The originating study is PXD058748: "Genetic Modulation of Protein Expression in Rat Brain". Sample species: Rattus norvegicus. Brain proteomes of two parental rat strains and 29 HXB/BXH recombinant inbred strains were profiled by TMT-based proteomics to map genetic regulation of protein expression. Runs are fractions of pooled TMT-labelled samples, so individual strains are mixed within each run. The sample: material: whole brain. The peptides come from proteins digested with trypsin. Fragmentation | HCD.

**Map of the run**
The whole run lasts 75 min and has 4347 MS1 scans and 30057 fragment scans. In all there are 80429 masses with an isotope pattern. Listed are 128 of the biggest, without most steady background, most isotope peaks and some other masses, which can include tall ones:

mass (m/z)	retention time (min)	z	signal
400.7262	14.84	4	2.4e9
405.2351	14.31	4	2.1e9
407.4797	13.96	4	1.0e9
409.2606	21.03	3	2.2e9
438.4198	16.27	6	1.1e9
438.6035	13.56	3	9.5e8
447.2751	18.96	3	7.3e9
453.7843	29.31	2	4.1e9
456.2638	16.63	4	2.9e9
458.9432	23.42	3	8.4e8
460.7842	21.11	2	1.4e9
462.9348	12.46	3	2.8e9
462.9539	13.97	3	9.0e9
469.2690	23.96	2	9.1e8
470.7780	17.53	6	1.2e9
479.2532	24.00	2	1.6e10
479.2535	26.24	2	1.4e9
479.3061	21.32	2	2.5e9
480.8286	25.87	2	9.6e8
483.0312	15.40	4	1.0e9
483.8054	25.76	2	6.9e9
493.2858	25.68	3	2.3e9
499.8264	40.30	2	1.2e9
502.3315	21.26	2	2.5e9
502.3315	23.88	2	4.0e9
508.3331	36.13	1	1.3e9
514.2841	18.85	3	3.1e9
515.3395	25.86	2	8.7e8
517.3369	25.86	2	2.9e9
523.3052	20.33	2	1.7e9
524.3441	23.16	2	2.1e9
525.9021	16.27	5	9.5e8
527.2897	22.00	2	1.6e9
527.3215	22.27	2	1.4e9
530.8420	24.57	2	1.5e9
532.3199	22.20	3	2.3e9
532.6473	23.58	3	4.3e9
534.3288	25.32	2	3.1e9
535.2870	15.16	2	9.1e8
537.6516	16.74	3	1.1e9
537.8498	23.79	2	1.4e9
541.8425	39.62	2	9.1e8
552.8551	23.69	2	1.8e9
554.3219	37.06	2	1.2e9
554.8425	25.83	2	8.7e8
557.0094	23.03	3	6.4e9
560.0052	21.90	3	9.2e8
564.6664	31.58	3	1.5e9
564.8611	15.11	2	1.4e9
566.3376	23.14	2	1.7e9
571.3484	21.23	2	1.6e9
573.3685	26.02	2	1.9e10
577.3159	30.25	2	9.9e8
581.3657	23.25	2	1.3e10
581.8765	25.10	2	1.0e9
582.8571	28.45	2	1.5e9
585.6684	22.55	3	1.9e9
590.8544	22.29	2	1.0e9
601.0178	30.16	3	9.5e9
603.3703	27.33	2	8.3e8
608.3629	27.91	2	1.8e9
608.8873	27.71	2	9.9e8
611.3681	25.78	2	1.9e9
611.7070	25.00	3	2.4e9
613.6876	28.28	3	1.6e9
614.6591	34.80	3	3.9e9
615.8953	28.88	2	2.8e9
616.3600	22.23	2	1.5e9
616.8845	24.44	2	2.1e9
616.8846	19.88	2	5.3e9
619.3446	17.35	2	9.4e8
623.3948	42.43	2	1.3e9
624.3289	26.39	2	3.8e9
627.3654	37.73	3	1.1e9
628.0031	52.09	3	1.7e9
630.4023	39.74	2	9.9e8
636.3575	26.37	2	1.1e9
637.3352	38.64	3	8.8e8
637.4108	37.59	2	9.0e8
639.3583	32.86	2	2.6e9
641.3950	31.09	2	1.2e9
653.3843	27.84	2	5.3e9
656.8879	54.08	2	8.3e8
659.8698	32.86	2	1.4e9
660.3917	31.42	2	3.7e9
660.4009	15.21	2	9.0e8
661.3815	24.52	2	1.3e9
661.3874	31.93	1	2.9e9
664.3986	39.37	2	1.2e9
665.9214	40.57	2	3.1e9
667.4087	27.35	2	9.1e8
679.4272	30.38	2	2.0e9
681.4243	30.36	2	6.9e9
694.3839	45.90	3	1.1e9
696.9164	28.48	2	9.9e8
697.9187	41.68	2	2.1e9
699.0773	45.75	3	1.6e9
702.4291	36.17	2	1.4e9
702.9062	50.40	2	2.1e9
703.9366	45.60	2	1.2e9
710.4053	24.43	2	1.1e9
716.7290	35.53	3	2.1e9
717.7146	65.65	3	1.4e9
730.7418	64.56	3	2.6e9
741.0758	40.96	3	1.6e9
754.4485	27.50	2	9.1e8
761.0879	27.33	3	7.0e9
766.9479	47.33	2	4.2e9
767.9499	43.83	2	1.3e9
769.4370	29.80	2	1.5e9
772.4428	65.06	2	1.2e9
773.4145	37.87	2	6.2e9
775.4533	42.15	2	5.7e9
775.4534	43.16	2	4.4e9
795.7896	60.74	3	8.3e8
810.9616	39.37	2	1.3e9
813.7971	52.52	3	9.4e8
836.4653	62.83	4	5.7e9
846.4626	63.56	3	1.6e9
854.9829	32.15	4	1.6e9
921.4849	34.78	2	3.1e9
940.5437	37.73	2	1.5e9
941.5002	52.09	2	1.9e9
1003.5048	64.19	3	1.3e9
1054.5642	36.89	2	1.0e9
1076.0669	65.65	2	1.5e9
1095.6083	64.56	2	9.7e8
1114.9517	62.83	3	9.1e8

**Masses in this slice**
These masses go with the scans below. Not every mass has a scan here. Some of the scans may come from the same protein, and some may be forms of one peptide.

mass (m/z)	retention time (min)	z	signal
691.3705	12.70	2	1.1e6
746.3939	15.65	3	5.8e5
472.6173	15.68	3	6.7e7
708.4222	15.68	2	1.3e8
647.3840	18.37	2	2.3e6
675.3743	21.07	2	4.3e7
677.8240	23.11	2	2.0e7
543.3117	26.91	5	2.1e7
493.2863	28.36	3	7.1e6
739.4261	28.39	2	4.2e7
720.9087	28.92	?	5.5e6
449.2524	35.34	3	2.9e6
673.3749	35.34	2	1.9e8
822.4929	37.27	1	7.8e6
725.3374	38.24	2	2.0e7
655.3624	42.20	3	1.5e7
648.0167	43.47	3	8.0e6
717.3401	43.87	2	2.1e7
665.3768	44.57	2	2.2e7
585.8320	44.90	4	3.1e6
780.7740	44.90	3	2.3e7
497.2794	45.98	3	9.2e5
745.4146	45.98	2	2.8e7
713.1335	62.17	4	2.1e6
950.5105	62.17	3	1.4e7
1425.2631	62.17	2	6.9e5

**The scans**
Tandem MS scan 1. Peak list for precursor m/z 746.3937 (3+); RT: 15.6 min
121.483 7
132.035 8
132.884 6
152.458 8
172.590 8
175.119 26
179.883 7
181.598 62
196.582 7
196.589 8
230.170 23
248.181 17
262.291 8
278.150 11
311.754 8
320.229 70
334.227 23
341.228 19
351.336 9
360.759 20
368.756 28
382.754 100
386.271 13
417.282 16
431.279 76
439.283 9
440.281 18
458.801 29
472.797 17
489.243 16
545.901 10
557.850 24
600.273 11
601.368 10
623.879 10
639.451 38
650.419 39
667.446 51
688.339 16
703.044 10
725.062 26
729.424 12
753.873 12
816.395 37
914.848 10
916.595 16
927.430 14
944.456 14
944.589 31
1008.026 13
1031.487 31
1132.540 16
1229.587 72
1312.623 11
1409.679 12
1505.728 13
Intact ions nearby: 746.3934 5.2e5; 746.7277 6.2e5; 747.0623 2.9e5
Rank 1: (tmt)-RAPLPPM(ox)PTSQGAAQGQER
Confidence: 99%
Peak assignments: {"y1": 175.12, "whole tag": 230.17, "b4^2": 334.23, "b5^2": 382.75, "b1": 386.27, "b6^2": 431.28, "b2-17": 440.28, "y4": 489.24, "y5-17": 600.27, "a4": 639.45, "b4-17": 650.42, "b4": 667.45, "y6": 688.34, "precursor-64^3": 725.06, "y8": 816.40, "y9-17": 927.43, "y9": 944.46, "b7-64": 944.59, "y10": 1031.49, "y11": 1132.54, "y12": 1229.59, "y13-64": 1312.62, "y14-64": 1409.68}

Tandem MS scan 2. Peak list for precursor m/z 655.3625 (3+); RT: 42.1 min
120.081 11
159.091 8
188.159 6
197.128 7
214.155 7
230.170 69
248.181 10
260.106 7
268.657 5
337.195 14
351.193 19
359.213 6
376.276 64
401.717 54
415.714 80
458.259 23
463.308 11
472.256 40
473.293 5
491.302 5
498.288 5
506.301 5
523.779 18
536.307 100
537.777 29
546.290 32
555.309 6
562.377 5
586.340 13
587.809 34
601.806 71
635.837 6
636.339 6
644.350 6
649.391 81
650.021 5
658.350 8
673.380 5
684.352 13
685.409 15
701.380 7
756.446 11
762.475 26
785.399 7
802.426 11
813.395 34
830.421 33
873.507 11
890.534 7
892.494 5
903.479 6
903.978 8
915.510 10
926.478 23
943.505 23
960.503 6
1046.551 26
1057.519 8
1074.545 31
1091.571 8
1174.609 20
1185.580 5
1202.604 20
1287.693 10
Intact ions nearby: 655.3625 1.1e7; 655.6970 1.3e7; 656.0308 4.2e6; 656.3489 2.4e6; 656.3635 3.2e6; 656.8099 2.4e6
Rank 1: (tmt)-ERGEELMQILC(cam)K(tmt)
Confidence: 99%
Peak assignments: {"whole tag": 230.17, "int(MQ)": 260.11, "y2^2": 268.66, "b4^2": 351.19, "b1": 359.21, "y1": 376.28, "b5^2": 415.71, "b6^2": 472.26, "b2-17": 498.29, "y2": 536.31, "b7^2": 537.78, "b3-17": 555.31, "b8^2": 601.81, "y3": 649.39, "b9^2": 658.35, "a4": 673.38, "b4-17": 684.35, "b4": 701.38, "y4": 762.48, "a5": 802.43, "b5-17": 813.40, "b5": 830.42, "y5-17": 873.51, "y5": 890.53, "a6": 915.51, "b6-17": 926.48, "b6": 943.51, "a7": 1046.55, "b7-17": 1057.52, "b7": 1074.55, "a8": 1174.61, "b8-17": 1185.58, "b8": 1202.60}

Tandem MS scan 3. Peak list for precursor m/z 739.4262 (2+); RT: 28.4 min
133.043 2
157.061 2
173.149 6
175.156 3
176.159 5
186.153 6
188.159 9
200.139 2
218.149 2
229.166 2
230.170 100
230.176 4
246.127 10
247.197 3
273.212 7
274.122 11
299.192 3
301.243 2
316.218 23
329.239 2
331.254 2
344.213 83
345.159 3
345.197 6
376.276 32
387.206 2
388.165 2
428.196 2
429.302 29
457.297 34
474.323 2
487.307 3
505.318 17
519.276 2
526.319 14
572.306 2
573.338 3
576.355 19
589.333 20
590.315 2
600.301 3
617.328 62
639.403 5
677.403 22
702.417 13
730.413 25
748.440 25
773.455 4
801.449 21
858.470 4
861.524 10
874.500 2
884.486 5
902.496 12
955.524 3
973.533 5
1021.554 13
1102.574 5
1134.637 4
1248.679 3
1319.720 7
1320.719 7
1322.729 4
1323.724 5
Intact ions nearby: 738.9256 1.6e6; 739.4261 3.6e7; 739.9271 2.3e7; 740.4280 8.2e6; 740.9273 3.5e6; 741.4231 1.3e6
Rank 1: (tmt)-NIC(cam)IATAEK(tmt)
Confidence: 99%
Peak assignments: {"imm. C(cam)": 133.04, "whole tag": 230.17, "int(IC(cam)-28)": 246.13, "int(IC(cam))": 274.12, "a1": 316.22, "b1": 344.21, "int(C(cam)IA)": 345.16, "y1": 376.28, "int(IC(cam)I)": 387.21, "a2": 429.30, "b2": 457.30, "y2-18": 487.31, "y2": 505.32, "y3": 576.36, "a3": 589.33, "b3-17": 600.30, "b3": 617.33, "y4": 677.40, "a4": 702.42, "b4": 730.41, "y5": 748.44, "a5": 773.46, "b5": 801.45, "y6": 861.52, "a6": 874.50, "b6-18": 884.49, "b6": 902.50, "b7-18": 955.52, "b7": 973.53, "y7": 1021.55, "b8": 1102.57, "y8": 1134.64}

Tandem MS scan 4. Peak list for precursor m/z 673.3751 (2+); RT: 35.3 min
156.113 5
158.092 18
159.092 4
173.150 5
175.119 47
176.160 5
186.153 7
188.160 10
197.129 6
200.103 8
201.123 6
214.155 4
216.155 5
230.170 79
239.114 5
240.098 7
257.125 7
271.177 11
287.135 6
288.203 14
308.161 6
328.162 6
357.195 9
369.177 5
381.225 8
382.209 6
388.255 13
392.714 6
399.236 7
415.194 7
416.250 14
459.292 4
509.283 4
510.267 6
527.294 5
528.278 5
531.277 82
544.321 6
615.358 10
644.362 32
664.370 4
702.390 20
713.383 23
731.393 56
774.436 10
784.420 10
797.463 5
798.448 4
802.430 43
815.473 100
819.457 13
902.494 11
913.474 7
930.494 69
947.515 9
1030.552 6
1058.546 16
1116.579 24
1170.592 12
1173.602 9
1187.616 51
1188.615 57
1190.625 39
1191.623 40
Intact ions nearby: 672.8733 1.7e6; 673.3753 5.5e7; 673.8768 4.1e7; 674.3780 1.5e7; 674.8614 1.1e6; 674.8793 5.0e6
Rank 1: (tmt)-WDLSAQQIR
Confidence: 99%
Peak assignments: {"y1-17": 158.09, "imm. W": 159.09, "y1": 175.12, "int(AQ)": 200.10, "int(LS)": 201.12, "whole tag": 230.17, "int(QQ)": 257.13, "y2-17": 271.18, "int(SAQ)": 287.14, "y2": 288.20, "int(AQQ)": 328.16, "a1": 388.26, "y3-17": 399.24, "int(SAQQ)": 415.19, "b1": 416.25, "y4-17": 527.29, "b2": 531.28, "y4": 544.32, "y5": 615.36, "b3": 644.36, "precursor-18^2": 664.37, "y6": 702.39, "b4-18": 713.38, "b4": 731.39, "a5": 774.44, "b5-18": 784.42, "y7-18": 797.46, "y7-17": 798.45, "b5": 802.43, "y7": 815.47, "a6": 902.49, "b6": 930.49, "a7": 1030.55, "b7": 1058.55}

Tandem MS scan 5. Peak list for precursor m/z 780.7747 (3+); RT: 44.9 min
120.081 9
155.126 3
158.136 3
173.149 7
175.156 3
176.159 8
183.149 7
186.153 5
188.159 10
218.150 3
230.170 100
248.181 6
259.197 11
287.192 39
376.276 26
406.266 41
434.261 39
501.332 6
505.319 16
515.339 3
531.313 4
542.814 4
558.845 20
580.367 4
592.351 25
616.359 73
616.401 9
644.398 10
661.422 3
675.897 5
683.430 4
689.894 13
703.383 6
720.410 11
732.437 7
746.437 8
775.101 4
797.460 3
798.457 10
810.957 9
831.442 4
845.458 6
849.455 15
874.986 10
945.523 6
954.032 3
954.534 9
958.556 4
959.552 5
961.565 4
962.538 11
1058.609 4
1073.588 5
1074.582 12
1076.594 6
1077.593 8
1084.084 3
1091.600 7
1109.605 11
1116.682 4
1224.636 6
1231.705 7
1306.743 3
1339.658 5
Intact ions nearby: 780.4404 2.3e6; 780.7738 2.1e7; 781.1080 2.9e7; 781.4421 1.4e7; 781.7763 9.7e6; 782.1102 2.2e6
Rank 1: (tmt)-GFPIK(tmt)DDFLEQSEK(tmt)
Confidence: 99%
Peak assignments: {"imm. F": 120.08, "whole tag": 230.17, "a1": 259.20, "b1": 287.19, "y1": 376.28, "a2": 406.27, "b2": 434.26, "b5^2": 501.33, "y2": 505.32, "b3": 531.31, "b6^2": 558.85, "y3": 592.35, "b7^2": 616.36, "a4": 616.40, "b4": 644.40, "int(PIK(tmt)D)": 683.43, "b8^2": 689.89, "y4-17": 703.38, "y4": 720.41, "b9^2": 746.44, "precursor-17^3": 775.10, "int(PIK(tmt)DD)": 798.46, "b10^2": 810.96, "y5-18": 831.44, "y5": 849.46, "b11^2": 874.99, "int(PIK(tmt)DDF)": 945.52, "y12^2": 954.03, "y6": 962.54, "y7-18": 1091.60, "y7": 1109.61, "b6": 1116.68, "y8": 1224.64, "b7": 1231.71, "y9": 1339.66}

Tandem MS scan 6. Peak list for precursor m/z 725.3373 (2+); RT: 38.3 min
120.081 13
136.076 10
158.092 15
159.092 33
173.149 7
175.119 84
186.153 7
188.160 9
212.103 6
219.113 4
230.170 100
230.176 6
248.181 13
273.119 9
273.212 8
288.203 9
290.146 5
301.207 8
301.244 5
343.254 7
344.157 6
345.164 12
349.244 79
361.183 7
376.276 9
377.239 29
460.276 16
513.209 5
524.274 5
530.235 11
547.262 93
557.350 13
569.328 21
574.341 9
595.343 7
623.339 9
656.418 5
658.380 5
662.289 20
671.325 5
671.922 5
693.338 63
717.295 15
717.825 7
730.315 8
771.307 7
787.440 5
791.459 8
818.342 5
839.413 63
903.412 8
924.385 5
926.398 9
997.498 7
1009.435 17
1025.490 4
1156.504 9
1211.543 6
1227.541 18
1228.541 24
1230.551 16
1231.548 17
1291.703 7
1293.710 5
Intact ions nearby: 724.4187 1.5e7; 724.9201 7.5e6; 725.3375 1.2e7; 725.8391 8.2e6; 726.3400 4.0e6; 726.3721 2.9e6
Rank 1: (tmt)-FM(ox)YTDWADR
Confidence: 99%
Peak assignments: {"imm. F": 120.08, "imm. Y": 136.08, "y1-17": 158.09, "imm. W": 159.09, "y1": 175.12, "whole tag": 230.17, "y2-17": 273.12, "y2": 290.15, "y3-17": 344.16, "a1": 349.24, "y3": 361.18, "b1": 377.24, "b2-64": 460.28, "b2": 524.27, "y4-17": 530.24, "y4": 547.26, "b3-64": 623.34, "y5": 662.29, "precursor-64^2": 693.34, "b5-64": 839.41, "b5": 903.41, "y7": 926.40, "y8-64": 1009.44, "b6-64": 1025.49}

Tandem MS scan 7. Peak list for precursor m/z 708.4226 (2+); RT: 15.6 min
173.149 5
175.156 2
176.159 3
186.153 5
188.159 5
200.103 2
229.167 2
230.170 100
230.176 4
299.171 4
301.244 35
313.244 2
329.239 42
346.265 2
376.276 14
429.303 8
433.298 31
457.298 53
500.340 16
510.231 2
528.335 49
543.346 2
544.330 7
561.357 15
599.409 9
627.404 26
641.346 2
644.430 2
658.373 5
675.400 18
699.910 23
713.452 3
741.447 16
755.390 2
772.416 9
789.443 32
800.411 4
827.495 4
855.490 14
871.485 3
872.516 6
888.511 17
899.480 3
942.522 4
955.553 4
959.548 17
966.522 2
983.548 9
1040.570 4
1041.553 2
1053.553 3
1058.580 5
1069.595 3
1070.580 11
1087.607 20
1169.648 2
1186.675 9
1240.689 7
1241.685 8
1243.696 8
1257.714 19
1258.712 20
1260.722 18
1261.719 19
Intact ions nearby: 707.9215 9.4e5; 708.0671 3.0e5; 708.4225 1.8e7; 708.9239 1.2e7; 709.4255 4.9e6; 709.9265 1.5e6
Rank 1: (tmt)-VQAVNNQGK(tmt)
Confidence: 99%
Peak assignments: {"int(QA)": 200.10, "whole tag": 230.17, "int(QAV)": 299.17, "a1": 301.24, "b1": 329.24, "y1": 376.28, "a2": 429.30, "y2": 433.30, "b2": 457.30, "a3": 500.34, "b3": 528.34, "y3-18": 543.35, "y3-17": 544.33, "y3": 561.36, "a4": 599.41, "b4": 627.40, "y4-17": 658.37, "y4": 675.40, "precursor-17^2": 699.91, "a5": 713.45, "b5": 741.45, "y5-17": 772.42, "y5": 789.44, "a6": 827.50, "b6": 855.49, "y6-17": 871.49, "y6": 888.51, "y7-17": 942.52, "a7": 955.55, "y7": 959.55, "b7-17": 966.52, "b7": 983.55, "b8": 1040.57, "y8-17": 1070.58, "y8": 1087.61}

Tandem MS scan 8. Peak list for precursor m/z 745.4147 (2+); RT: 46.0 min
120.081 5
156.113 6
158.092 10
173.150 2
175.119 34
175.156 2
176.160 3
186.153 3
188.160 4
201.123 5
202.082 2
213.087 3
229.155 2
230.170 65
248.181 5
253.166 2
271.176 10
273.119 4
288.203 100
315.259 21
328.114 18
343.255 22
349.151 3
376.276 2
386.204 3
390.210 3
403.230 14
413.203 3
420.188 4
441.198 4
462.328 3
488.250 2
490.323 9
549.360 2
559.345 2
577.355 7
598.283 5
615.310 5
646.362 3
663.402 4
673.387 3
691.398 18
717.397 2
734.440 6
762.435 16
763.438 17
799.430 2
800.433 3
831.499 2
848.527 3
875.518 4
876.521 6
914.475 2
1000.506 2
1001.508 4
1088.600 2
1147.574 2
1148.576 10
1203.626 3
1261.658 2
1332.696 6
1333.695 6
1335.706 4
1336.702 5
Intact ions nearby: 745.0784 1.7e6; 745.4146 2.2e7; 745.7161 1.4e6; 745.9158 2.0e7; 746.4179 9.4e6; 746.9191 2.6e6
Rank 1: (tmt)-IFSNALPDDLR
Confidence: 99%
Peak assignments: {"imm. F": 120.08, "y1-17": 158.09, "y1": 175.12, "int(SN)": 202.08, "int(PD)": 213.09, "whole tag": 230.17, "y2-17": 271.18, "int(SNA)": 273.12, "y2": 288.20, "a1": 315.26, "int(PDD)": 328.11, "b1": 343.26, "int(FSN)": 349.15, "y3-17": 386.20, "y3": 403.23, "int(FSNA)": 420.19, "int(LPDD)": 441.20, "a2": 462.33, "b2": 490.32, "a3": 549.36, "b3-18": 559.35, "b3": 577.36, "y5-17": 598.28, "y5": 615.31, "a4": 663.40, "b4-18": 673.39, "b4": 691.40, "a5": 734.44, "b5": 762.44, "y7": 799.43, "b6": 875.52, "y9": 1000.51, "y10": 1147.57}

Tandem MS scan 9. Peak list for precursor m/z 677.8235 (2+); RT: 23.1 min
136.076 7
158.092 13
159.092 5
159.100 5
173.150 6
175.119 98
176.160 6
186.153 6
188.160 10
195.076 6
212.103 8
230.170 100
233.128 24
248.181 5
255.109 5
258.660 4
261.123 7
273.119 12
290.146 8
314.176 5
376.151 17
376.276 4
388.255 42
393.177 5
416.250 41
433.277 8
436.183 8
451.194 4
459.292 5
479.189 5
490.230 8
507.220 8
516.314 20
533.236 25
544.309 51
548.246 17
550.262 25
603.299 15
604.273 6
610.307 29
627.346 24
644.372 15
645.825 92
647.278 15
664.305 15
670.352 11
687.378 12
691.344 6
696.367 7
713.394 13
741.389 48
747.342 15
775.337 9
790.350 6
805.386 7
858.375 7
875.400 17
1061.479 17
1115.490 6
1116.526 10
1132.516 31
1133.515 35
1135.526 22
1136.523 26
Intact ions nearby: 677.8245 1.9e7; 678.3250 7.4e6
Rank 1: (tmt)-WQM(ox)NPYDR
Confidence: 99%
Peak assignments: {"imm. Y": 136.08, "y1-17": 158.09, "imm. W": 159.09, "y1": 175.12, "whole tag": 230.17, "y2-17": 273.12, "y2": 290.15, "int(PYD)": 376.15, "a1": 388.26, "b1": 416.25, "y3-17": 436.18, "a2": 516.31, "y4-17": 533.24, "b2": 544.31, "y4": 550.26, "b3-64": 627.35, "precursor-64^2": 645.83, "y5-17": 647.28, "y5": 664.31, "b3": 691.34, "b4-64": 741.39, "y6-64": 747.34, "b4": 805.39, "y7-64": 875.40, "b7-64": 1116.53}

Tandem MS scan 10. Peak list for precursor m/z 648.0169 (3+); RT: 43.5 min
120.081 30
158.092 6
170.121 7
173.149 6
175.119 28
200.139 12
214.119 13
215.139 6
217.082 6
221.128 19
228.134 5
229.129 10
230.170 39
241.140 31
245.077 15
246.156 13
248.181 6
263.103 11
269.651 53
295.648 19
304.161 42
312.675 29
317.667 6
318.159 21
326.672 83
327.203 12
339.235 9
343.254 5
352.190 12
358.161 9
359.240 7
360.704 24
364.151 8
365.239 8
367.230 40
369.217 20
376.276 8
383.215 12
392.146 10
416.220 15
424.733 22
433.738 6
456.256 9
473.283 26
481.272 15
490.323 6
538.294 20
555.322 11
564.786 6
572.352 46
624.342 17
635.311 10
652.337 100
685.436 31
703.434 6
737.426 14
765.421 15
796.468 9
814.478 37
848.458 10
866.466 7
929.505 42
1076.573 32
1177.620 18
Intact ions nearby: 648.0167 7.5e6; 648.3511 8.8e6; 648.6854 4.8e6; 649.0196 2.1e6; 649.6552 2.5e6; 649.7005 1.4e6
Rank 1: (tmt)-HNGNITFDEIVNIAR
Confidence: 99%
Peak assignments: {"imm. F": 120.08, "y1-17": 158.09, "y1": 175.12, "int(NI-28)": 200.14, "int(VN)": 214.12, "int(IT)": 215.14, "int(DE-28)": 217.08, "int(NI)": 228.13, "y2-17": 229.13, "whole tag": 230.17, "b2^2": 241.14, "int(DE)": 245.08, "y2": 246.16, "int(FD)": 263.10, "b3^2": 269.65, "b4-18^2": 317.67, "b4-17^2": 318.16, "b4^2": 326.67, "int(IVN)": 327.20, "a1": 339.24, "int(DEI)": 358.16, "y3": 359.24, "int(TFD)": 364.15, "b1": 367.23, "b5^2": 383.22, "int(FDE)": 392.15, "b6-18^2": 424.73, "b6^2": 433.74, "y4-17": 456.26, "y4": 473.28, "b2": 481.27, "b3": 538.29, "y5-17": 555.32, "b8^2": 564.79, "y5": 572.35, "a4": 624.34, "b4-17": 635.31, "b4": 652.34, "y6": 685.44, "a5": 737.43, "b5": 765.42, "y7-18": 796.47, "y7": 814.48, "b6-18": 848.46, "b6": 866.47, "y8": 929.51, "y9": 1076.57, "y10": 1177.62}

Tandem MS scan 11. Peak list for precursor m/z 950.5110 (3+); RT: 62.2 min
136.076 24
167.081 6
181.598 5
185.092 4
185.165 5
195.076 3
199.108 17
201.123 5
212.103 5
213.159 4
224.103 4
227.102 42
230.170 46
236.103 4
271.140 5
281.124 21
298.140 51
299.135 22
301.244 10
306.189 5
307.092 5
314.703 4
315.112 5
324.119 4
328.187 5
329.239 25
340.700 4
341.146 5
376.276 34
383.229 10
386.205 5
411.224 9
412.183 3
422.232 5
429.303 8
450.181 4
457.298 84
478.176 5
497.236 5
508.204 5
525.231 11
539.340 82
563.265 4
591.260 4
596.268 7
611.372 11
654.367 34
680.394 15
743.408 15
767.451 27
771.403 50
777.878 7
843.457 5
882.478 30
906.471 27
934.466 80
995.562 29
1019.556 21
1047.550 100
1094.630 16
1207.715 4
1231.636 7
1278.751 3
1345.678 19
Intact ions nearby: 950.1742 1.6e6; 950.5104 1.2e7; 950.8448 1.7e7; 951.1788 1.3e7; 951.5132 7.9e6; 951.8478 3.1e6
Rank 1: (tmt)-VQPGC(cam)YLPSNPEAIVLDIDYK(tmt)
Confidence: 99%
Peak assignments: {"imm. Y": 136.08, "int(PS-18)": 167.08, "int(PS)": 185.09, "int(IV-28)": 185.17, "int(PE-28)": 199.11, "int(NP)": 212.10, "int(IV)": 213.16, "int(PE)": 227.10, "whole tag": 230.17, "int(PSN-18)": 281.12, "int(PEA)": 298.14, "int(PSN)": 299.14, "a1": 301.24, "int(PGC(cam))": 315.11, "int(VLD)": 328.19, "b1": 329.24, "int(NPE)": 341.15, "y1": 376.28, "int(PEAI)": 411.22, "int(NPEA)": 412.18, "a2": 429.30, "b2": 457.30, "int(PGC(cam)Y)": 478.18, "int(PSNPE)": 525.23, "y2": 539.34, "int(PGC(cam)YL)": 591.26, "int(PSNPEA)": 596.27, "b4": 611.37, "y3": 654.37, "a5": 743.41, "y4": 767.45, "b5": 771.40, "y5": 882.48, "a6": 906.47, "b6": 934.47, "y6": 995.56, "a7": 1019.56, "b7": 1047.55, "y7": 1094.63, "y8": 1207.72, "b9": 1231.64, "y9": 1278.75, "b10": 1345.68}

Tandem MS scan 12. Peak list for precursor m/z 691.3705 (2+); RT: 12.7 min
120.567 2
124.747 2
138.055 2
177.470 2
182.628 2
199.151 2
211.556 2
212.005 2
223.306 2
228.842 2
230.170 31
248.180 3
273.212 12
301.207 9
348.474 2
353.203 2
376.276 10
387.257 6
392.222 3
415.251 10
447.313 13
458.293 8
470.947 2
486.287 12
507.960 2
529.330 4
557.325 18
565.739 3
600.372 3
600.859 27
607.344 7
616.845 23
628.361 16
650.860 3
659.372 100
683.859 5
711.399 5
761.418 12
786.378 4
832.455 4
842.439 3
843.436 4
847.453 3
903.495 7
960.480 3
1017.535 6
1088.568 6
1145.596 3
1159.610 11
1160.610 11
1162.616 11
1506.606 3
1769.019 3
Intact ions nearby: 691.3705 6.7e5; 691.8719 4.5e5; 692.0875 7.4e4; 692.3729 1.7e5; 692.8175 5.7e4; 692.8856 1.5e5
Rank 1: (tmt)-ANAAAM(ox)C(cam)AK(tmt)
Confidence: 99%
Peak assignments: {"whole tag": 230.17, "a1": 273.21, "b1": 301.21, "y1": 376.28, "a2": 387.26, "b2": 415.25, "y2": 447.31, "a3": 458.29, "b3": 486.29, "a4": 529.33, "b4": 557.33, "y3": 607.34, "b5": 628.36, "precursor-64^2": 659.37, "b6-64": 711.40, "y5-64": 761.42, "y6-64": 832.46, "y7-64": 903.50, "y8-64": 1017.54}

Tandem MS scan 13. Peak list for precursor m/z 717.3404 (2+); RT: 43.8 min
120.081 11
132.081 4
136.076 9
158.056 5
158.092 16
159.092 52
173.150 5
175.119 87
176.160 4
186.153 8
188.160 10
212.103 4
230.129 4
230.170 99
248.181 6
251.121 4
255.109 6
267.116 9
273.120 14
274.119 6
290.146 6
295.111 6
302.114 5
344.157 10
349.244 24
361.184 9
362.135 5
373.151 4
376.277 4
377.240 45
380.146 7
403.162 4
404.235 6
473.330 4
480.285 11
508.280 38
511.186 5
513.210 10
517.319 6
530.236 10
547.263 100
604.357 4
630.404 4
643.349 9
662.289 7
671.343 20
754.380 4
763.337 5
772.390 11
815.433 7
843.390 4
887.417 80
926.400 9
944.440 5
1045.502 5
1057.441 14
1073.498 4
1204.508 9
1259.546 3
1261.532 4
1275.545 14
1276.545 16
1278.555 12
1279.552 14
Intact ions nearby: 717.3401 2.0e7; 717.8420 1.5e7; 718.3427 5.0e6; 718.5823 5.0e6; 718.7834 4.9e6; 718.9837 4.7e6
Compared with scan 6, the neutral mass is about 15.99 Da lighter. Recurring here: scan 6's b1, y1, y2, y3, y4, y5 and y7. Shifted by that mass: that scan's b2 to 508.28, b5 to 887.42.
Rank 1: (tmt)-FMYTDWADR
Confidence: 99%
Peak assignments: {"imm. F": 120.08, "imm. Y": 136.08, "y1-17": 158.09, "imm. W": 159.09, "y1": 175.12, "whole tag": 230.17, "int(MY-28)": 267.12, "y2-17": 273.12, "int(DW-28)": 274.12, "y2": 290.15, "int(MY)": 295.11, "int(DW)": 302.11, "y3-17": 344.16, "a1": 349.24, "y3": 361.18, "int(YTD-18)": 362.14, "int(DWA)": 373.15, "b1": 377.24, "int(YTD)": 380.15, "int(TDW)": 403.16, "a2": 480.29, "b2": 508.28, "int(MYTD)": 511.19, "y4-17": 530.24, "y4": 547.26, "a3": 643.35, "y5": 662.29, "b3": 671.34, "b4-18": 754.38, "y6": 763.34, "b4": 772.39, "b5": 887.42, "y7": 926.40, "a6": 1045.50, "y8": 1057.44, "b6": 1073.50}

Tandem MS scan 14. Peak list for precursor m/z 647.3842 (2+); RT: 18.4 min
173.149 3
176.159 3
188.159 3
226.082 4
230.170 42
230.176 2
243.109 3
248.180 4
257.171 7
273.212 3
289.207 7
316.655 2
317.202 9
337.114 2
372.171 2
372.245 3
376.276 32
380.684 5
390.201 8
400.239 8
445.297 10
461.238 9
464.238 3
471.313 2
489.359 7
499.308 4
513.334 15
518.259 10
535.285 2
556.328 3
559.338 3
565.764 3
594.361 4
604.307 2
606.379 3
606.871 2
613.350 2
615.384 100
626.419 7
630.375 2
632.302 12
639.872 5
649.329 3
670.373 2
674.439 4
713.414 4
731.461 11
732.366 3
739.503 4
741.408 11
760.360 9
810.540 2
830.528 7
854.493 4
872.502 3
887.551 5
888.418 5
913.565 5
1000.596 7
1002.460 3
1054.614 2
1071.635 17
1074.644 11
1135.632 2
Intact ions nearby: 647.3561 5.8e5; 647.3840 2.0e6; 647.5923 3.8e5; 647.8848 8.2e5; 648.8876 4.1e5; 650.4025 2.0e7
Rank 1: (tmt)-SM(ox)VGGQLK(tmt)
Confidence: 99%
Peak assignments: {"whole tag": 230.17, "a1": 289.21, "b1": 317.20, "y1": 376.28, "b2-64": 400.24, "b2": 464.24, "y2": 489.36, "b3-64": 499.31, "b4-64": 556.33, "b5-64": 613.35, "precursor-64^2": 615.38, "y4": 674.44, "y5": 731.46, "b6-64": 741.41, "y6": 830.53, "b7-64": 854.49, "y7-64": 913.57}

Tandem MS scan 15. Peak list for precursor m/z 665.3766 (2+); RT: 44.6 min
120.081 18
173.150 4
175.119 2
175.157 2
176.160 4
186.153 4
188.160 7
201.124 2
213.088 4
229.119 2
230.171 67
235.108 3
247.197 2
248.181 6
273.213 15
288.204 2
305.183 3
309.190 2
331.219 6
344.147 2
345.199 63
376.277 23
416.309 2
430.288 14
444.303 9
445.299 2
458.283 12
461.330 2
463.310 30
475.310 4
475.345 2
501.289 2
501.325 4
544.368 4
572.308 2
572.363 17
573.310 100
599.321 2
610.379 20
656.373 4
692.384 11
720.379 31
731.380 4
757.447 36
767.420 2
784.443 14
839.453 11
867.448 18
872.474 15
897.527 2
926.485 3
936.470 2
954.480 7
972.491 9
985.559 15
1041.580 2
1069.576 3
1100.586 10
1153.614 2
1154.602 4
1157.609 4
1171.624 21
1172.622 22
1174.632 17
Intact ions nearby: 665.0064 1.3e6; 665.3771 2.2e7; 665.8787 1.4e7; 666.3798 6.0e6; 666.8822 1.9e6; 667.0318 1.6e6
Rank 1: (tmt)-DIDFFSK(tmt)
Confidence: 99%
Peak assignments: {"imm. F": 120.08, "int(ID-28)": 201.12, "int(ID)": 229.12, "whole tag": 230.17, "int(FS)": 235.11, "b1": 345.20, "y1": 376.28, "a2": 430.29, "y2-18": 445.30, "b2": 458.28, "y2": 463.31, "b3": 573.31, "y3": 610.38, "precursor-18^2": 656.37, "a4": 692.38, "b4": 720.38, "y4": 757.45, "a5": 839.45, "b5": 867.45, "y5": 872.47, "a6": 926.49, "b6-18": 936.47, "b6": 954.48, "y6": 985.56}

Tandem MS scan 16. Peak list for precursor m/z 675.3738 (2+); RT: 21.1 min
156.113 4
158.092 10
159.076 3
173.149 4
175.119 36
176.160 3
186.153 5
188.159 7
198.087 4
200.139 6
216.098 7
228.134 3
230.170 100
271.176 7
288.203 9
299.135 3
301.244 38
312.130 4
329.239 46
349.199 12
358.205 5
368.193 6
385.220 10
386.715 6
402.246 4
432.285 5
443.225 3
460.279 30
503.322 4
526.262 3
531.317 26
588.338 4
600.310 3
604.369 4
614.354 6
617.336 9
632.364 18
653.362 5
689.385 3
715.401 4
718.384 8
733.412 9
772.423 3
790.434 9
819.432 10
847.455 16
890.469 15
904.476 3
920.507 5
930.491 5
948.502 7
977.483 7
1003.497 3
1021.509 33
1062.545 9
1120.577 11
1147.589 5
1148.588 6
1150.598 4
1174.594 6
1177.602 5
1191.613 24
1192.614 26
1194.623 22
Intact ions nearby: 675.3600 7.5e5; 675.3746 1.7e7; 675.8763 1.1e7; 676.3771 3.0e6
Rank 1: (tmt)-VMATTGGTNLR
Confidence: 99%
Peak assignments: {"y1-17": 158.09, "int(TG)": 159.08, "y1": 175.12, "int(TN-18)": 198.09, "int(NL-28)": 200.14, "int(TN)": 216.10, "int(NL)": 228.13, "whole tag": 230.17, "y2-17": 271.18, "y2": 288.20, "a1": 301.24, "b1": 329.24, "y3-17": 385.22, "y3": 402.25, "a2": 432.29, "b2": 460.28, "a3": 503.32, "b3": 531.32, "y6-17": 600.31, "a4": 604.37, "b4-18": 614.35, "y6": 617.34, "b4": 632.36, "b5-18": 715.40, "y7": 718.38, "b5": 733.41, "b6-18": 772.42, "b6": 790.43, "y8": 819.43, "b7": 847.46, "y9": 890.47, "a8": 920.51, "b8-18": 930.49, "b8": 948.50, "y10-18": 1003.50, "y10": 1021.51, "b9": 1062.55}

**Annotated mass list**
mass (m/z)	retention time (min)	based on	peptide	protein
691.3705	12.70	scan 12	(tmt)-ANAAAM(ox)C(cam)AK(tmt)	Son
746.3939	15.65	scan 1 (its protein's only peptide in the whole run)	(tmt)-RAPLPPM(ox)PTSQGAAQGQER	Cobll1 (rests on one peptide)
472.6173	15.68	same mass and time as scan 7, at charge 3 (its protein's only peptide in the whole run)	(tmt)-VQAVNNQGK(tmt)	L1cam (rests on one peptide)
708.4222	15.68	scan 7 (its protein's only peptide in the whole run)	(tmt)-VQAVNNQGK(tmt)	L1cam (rests on one peptide)
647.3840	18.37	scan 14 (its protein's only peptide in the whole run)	(tmt)-SM(ox)VGGQLK(tmt)	Cplx3 (rests on one peptide)
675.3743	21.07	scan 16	(tmt)-VMATTGGTNLR	Ddx6
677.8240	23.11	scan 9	(tmt)-WQM(ox)NPYDR	Ddx1
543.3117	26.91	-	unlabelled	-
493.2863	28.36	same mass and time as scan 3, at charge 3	(tmt)-NIC(cam)IATAEK(tmt)	Grm3
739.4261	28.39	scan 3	(tmt)-NIC(cam)IATAEK(tmt)	Grm3
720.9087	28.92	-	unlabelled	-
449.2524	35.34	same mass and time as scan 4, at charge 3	(tmt)-WDLSAQQIR	Thop1
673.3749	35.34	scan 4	(tmt)-WDLSAQQIR	Thop1
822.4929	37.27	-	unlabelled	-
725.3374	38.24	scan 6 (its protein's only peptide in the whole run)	(tmt)-FM(ox)YTDWADR	Nlgn2 (or a close relative) (rests on one peptide)
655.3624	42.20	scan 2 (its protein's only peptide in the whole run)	(tmt)-ERGEELMQILC(cam)K(tmt)	Cd34 (rests on one peptide)
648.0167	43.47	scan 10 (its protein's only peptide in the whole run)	(tmt)-HNGNITFDEIVNIAR	Rpl12 (rests on one peptide)
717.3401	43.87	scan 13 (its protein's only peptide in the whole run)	(tmt)-FMYTDWADR	Nlgn2 (or a close relative) (rests on one peptide)
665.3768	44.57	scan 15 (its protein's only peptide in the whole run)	(tmt)-DIDFFSK(tmt)	Bltp3b (rests on one peptide)
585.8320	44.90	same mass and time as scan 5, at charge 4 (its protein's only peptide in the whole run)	(tmt)-GFPIK(tmt)DDFLEQSEK(tmt)	Serpinf2 (rests on one peptide)
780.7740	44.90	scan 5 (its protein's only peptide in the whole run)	(tmt)-GFPIK(tmt)DDFLEQSEK(tmt)	Serpinf2 (rests on one peptide)
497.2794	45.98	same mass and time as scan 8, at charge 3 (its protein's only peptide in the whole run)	(tmt)-IFSNALPDDLR	Nrbp2 (rests on one peptide)
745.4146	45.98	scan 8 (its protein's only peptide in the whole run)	(tmt)-IFSNALPDDLR	Nrbp2 (rests on one peptide)
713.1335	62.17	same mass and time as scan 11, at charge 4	(tmt)-VQPGC(cam)YLPSNPEAIVLDIDYK(tmt)	Pi4ka
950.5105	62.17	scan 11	(tmt)-VQPGC(cam)YLPSNPEAIVLDIDYK(tmt)	Pi4ka
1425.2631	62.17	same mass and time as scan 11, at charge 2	(tmt)-VQPGC(cam)YLPSNPEAIVLDIDYK(tmt)	Pi4ka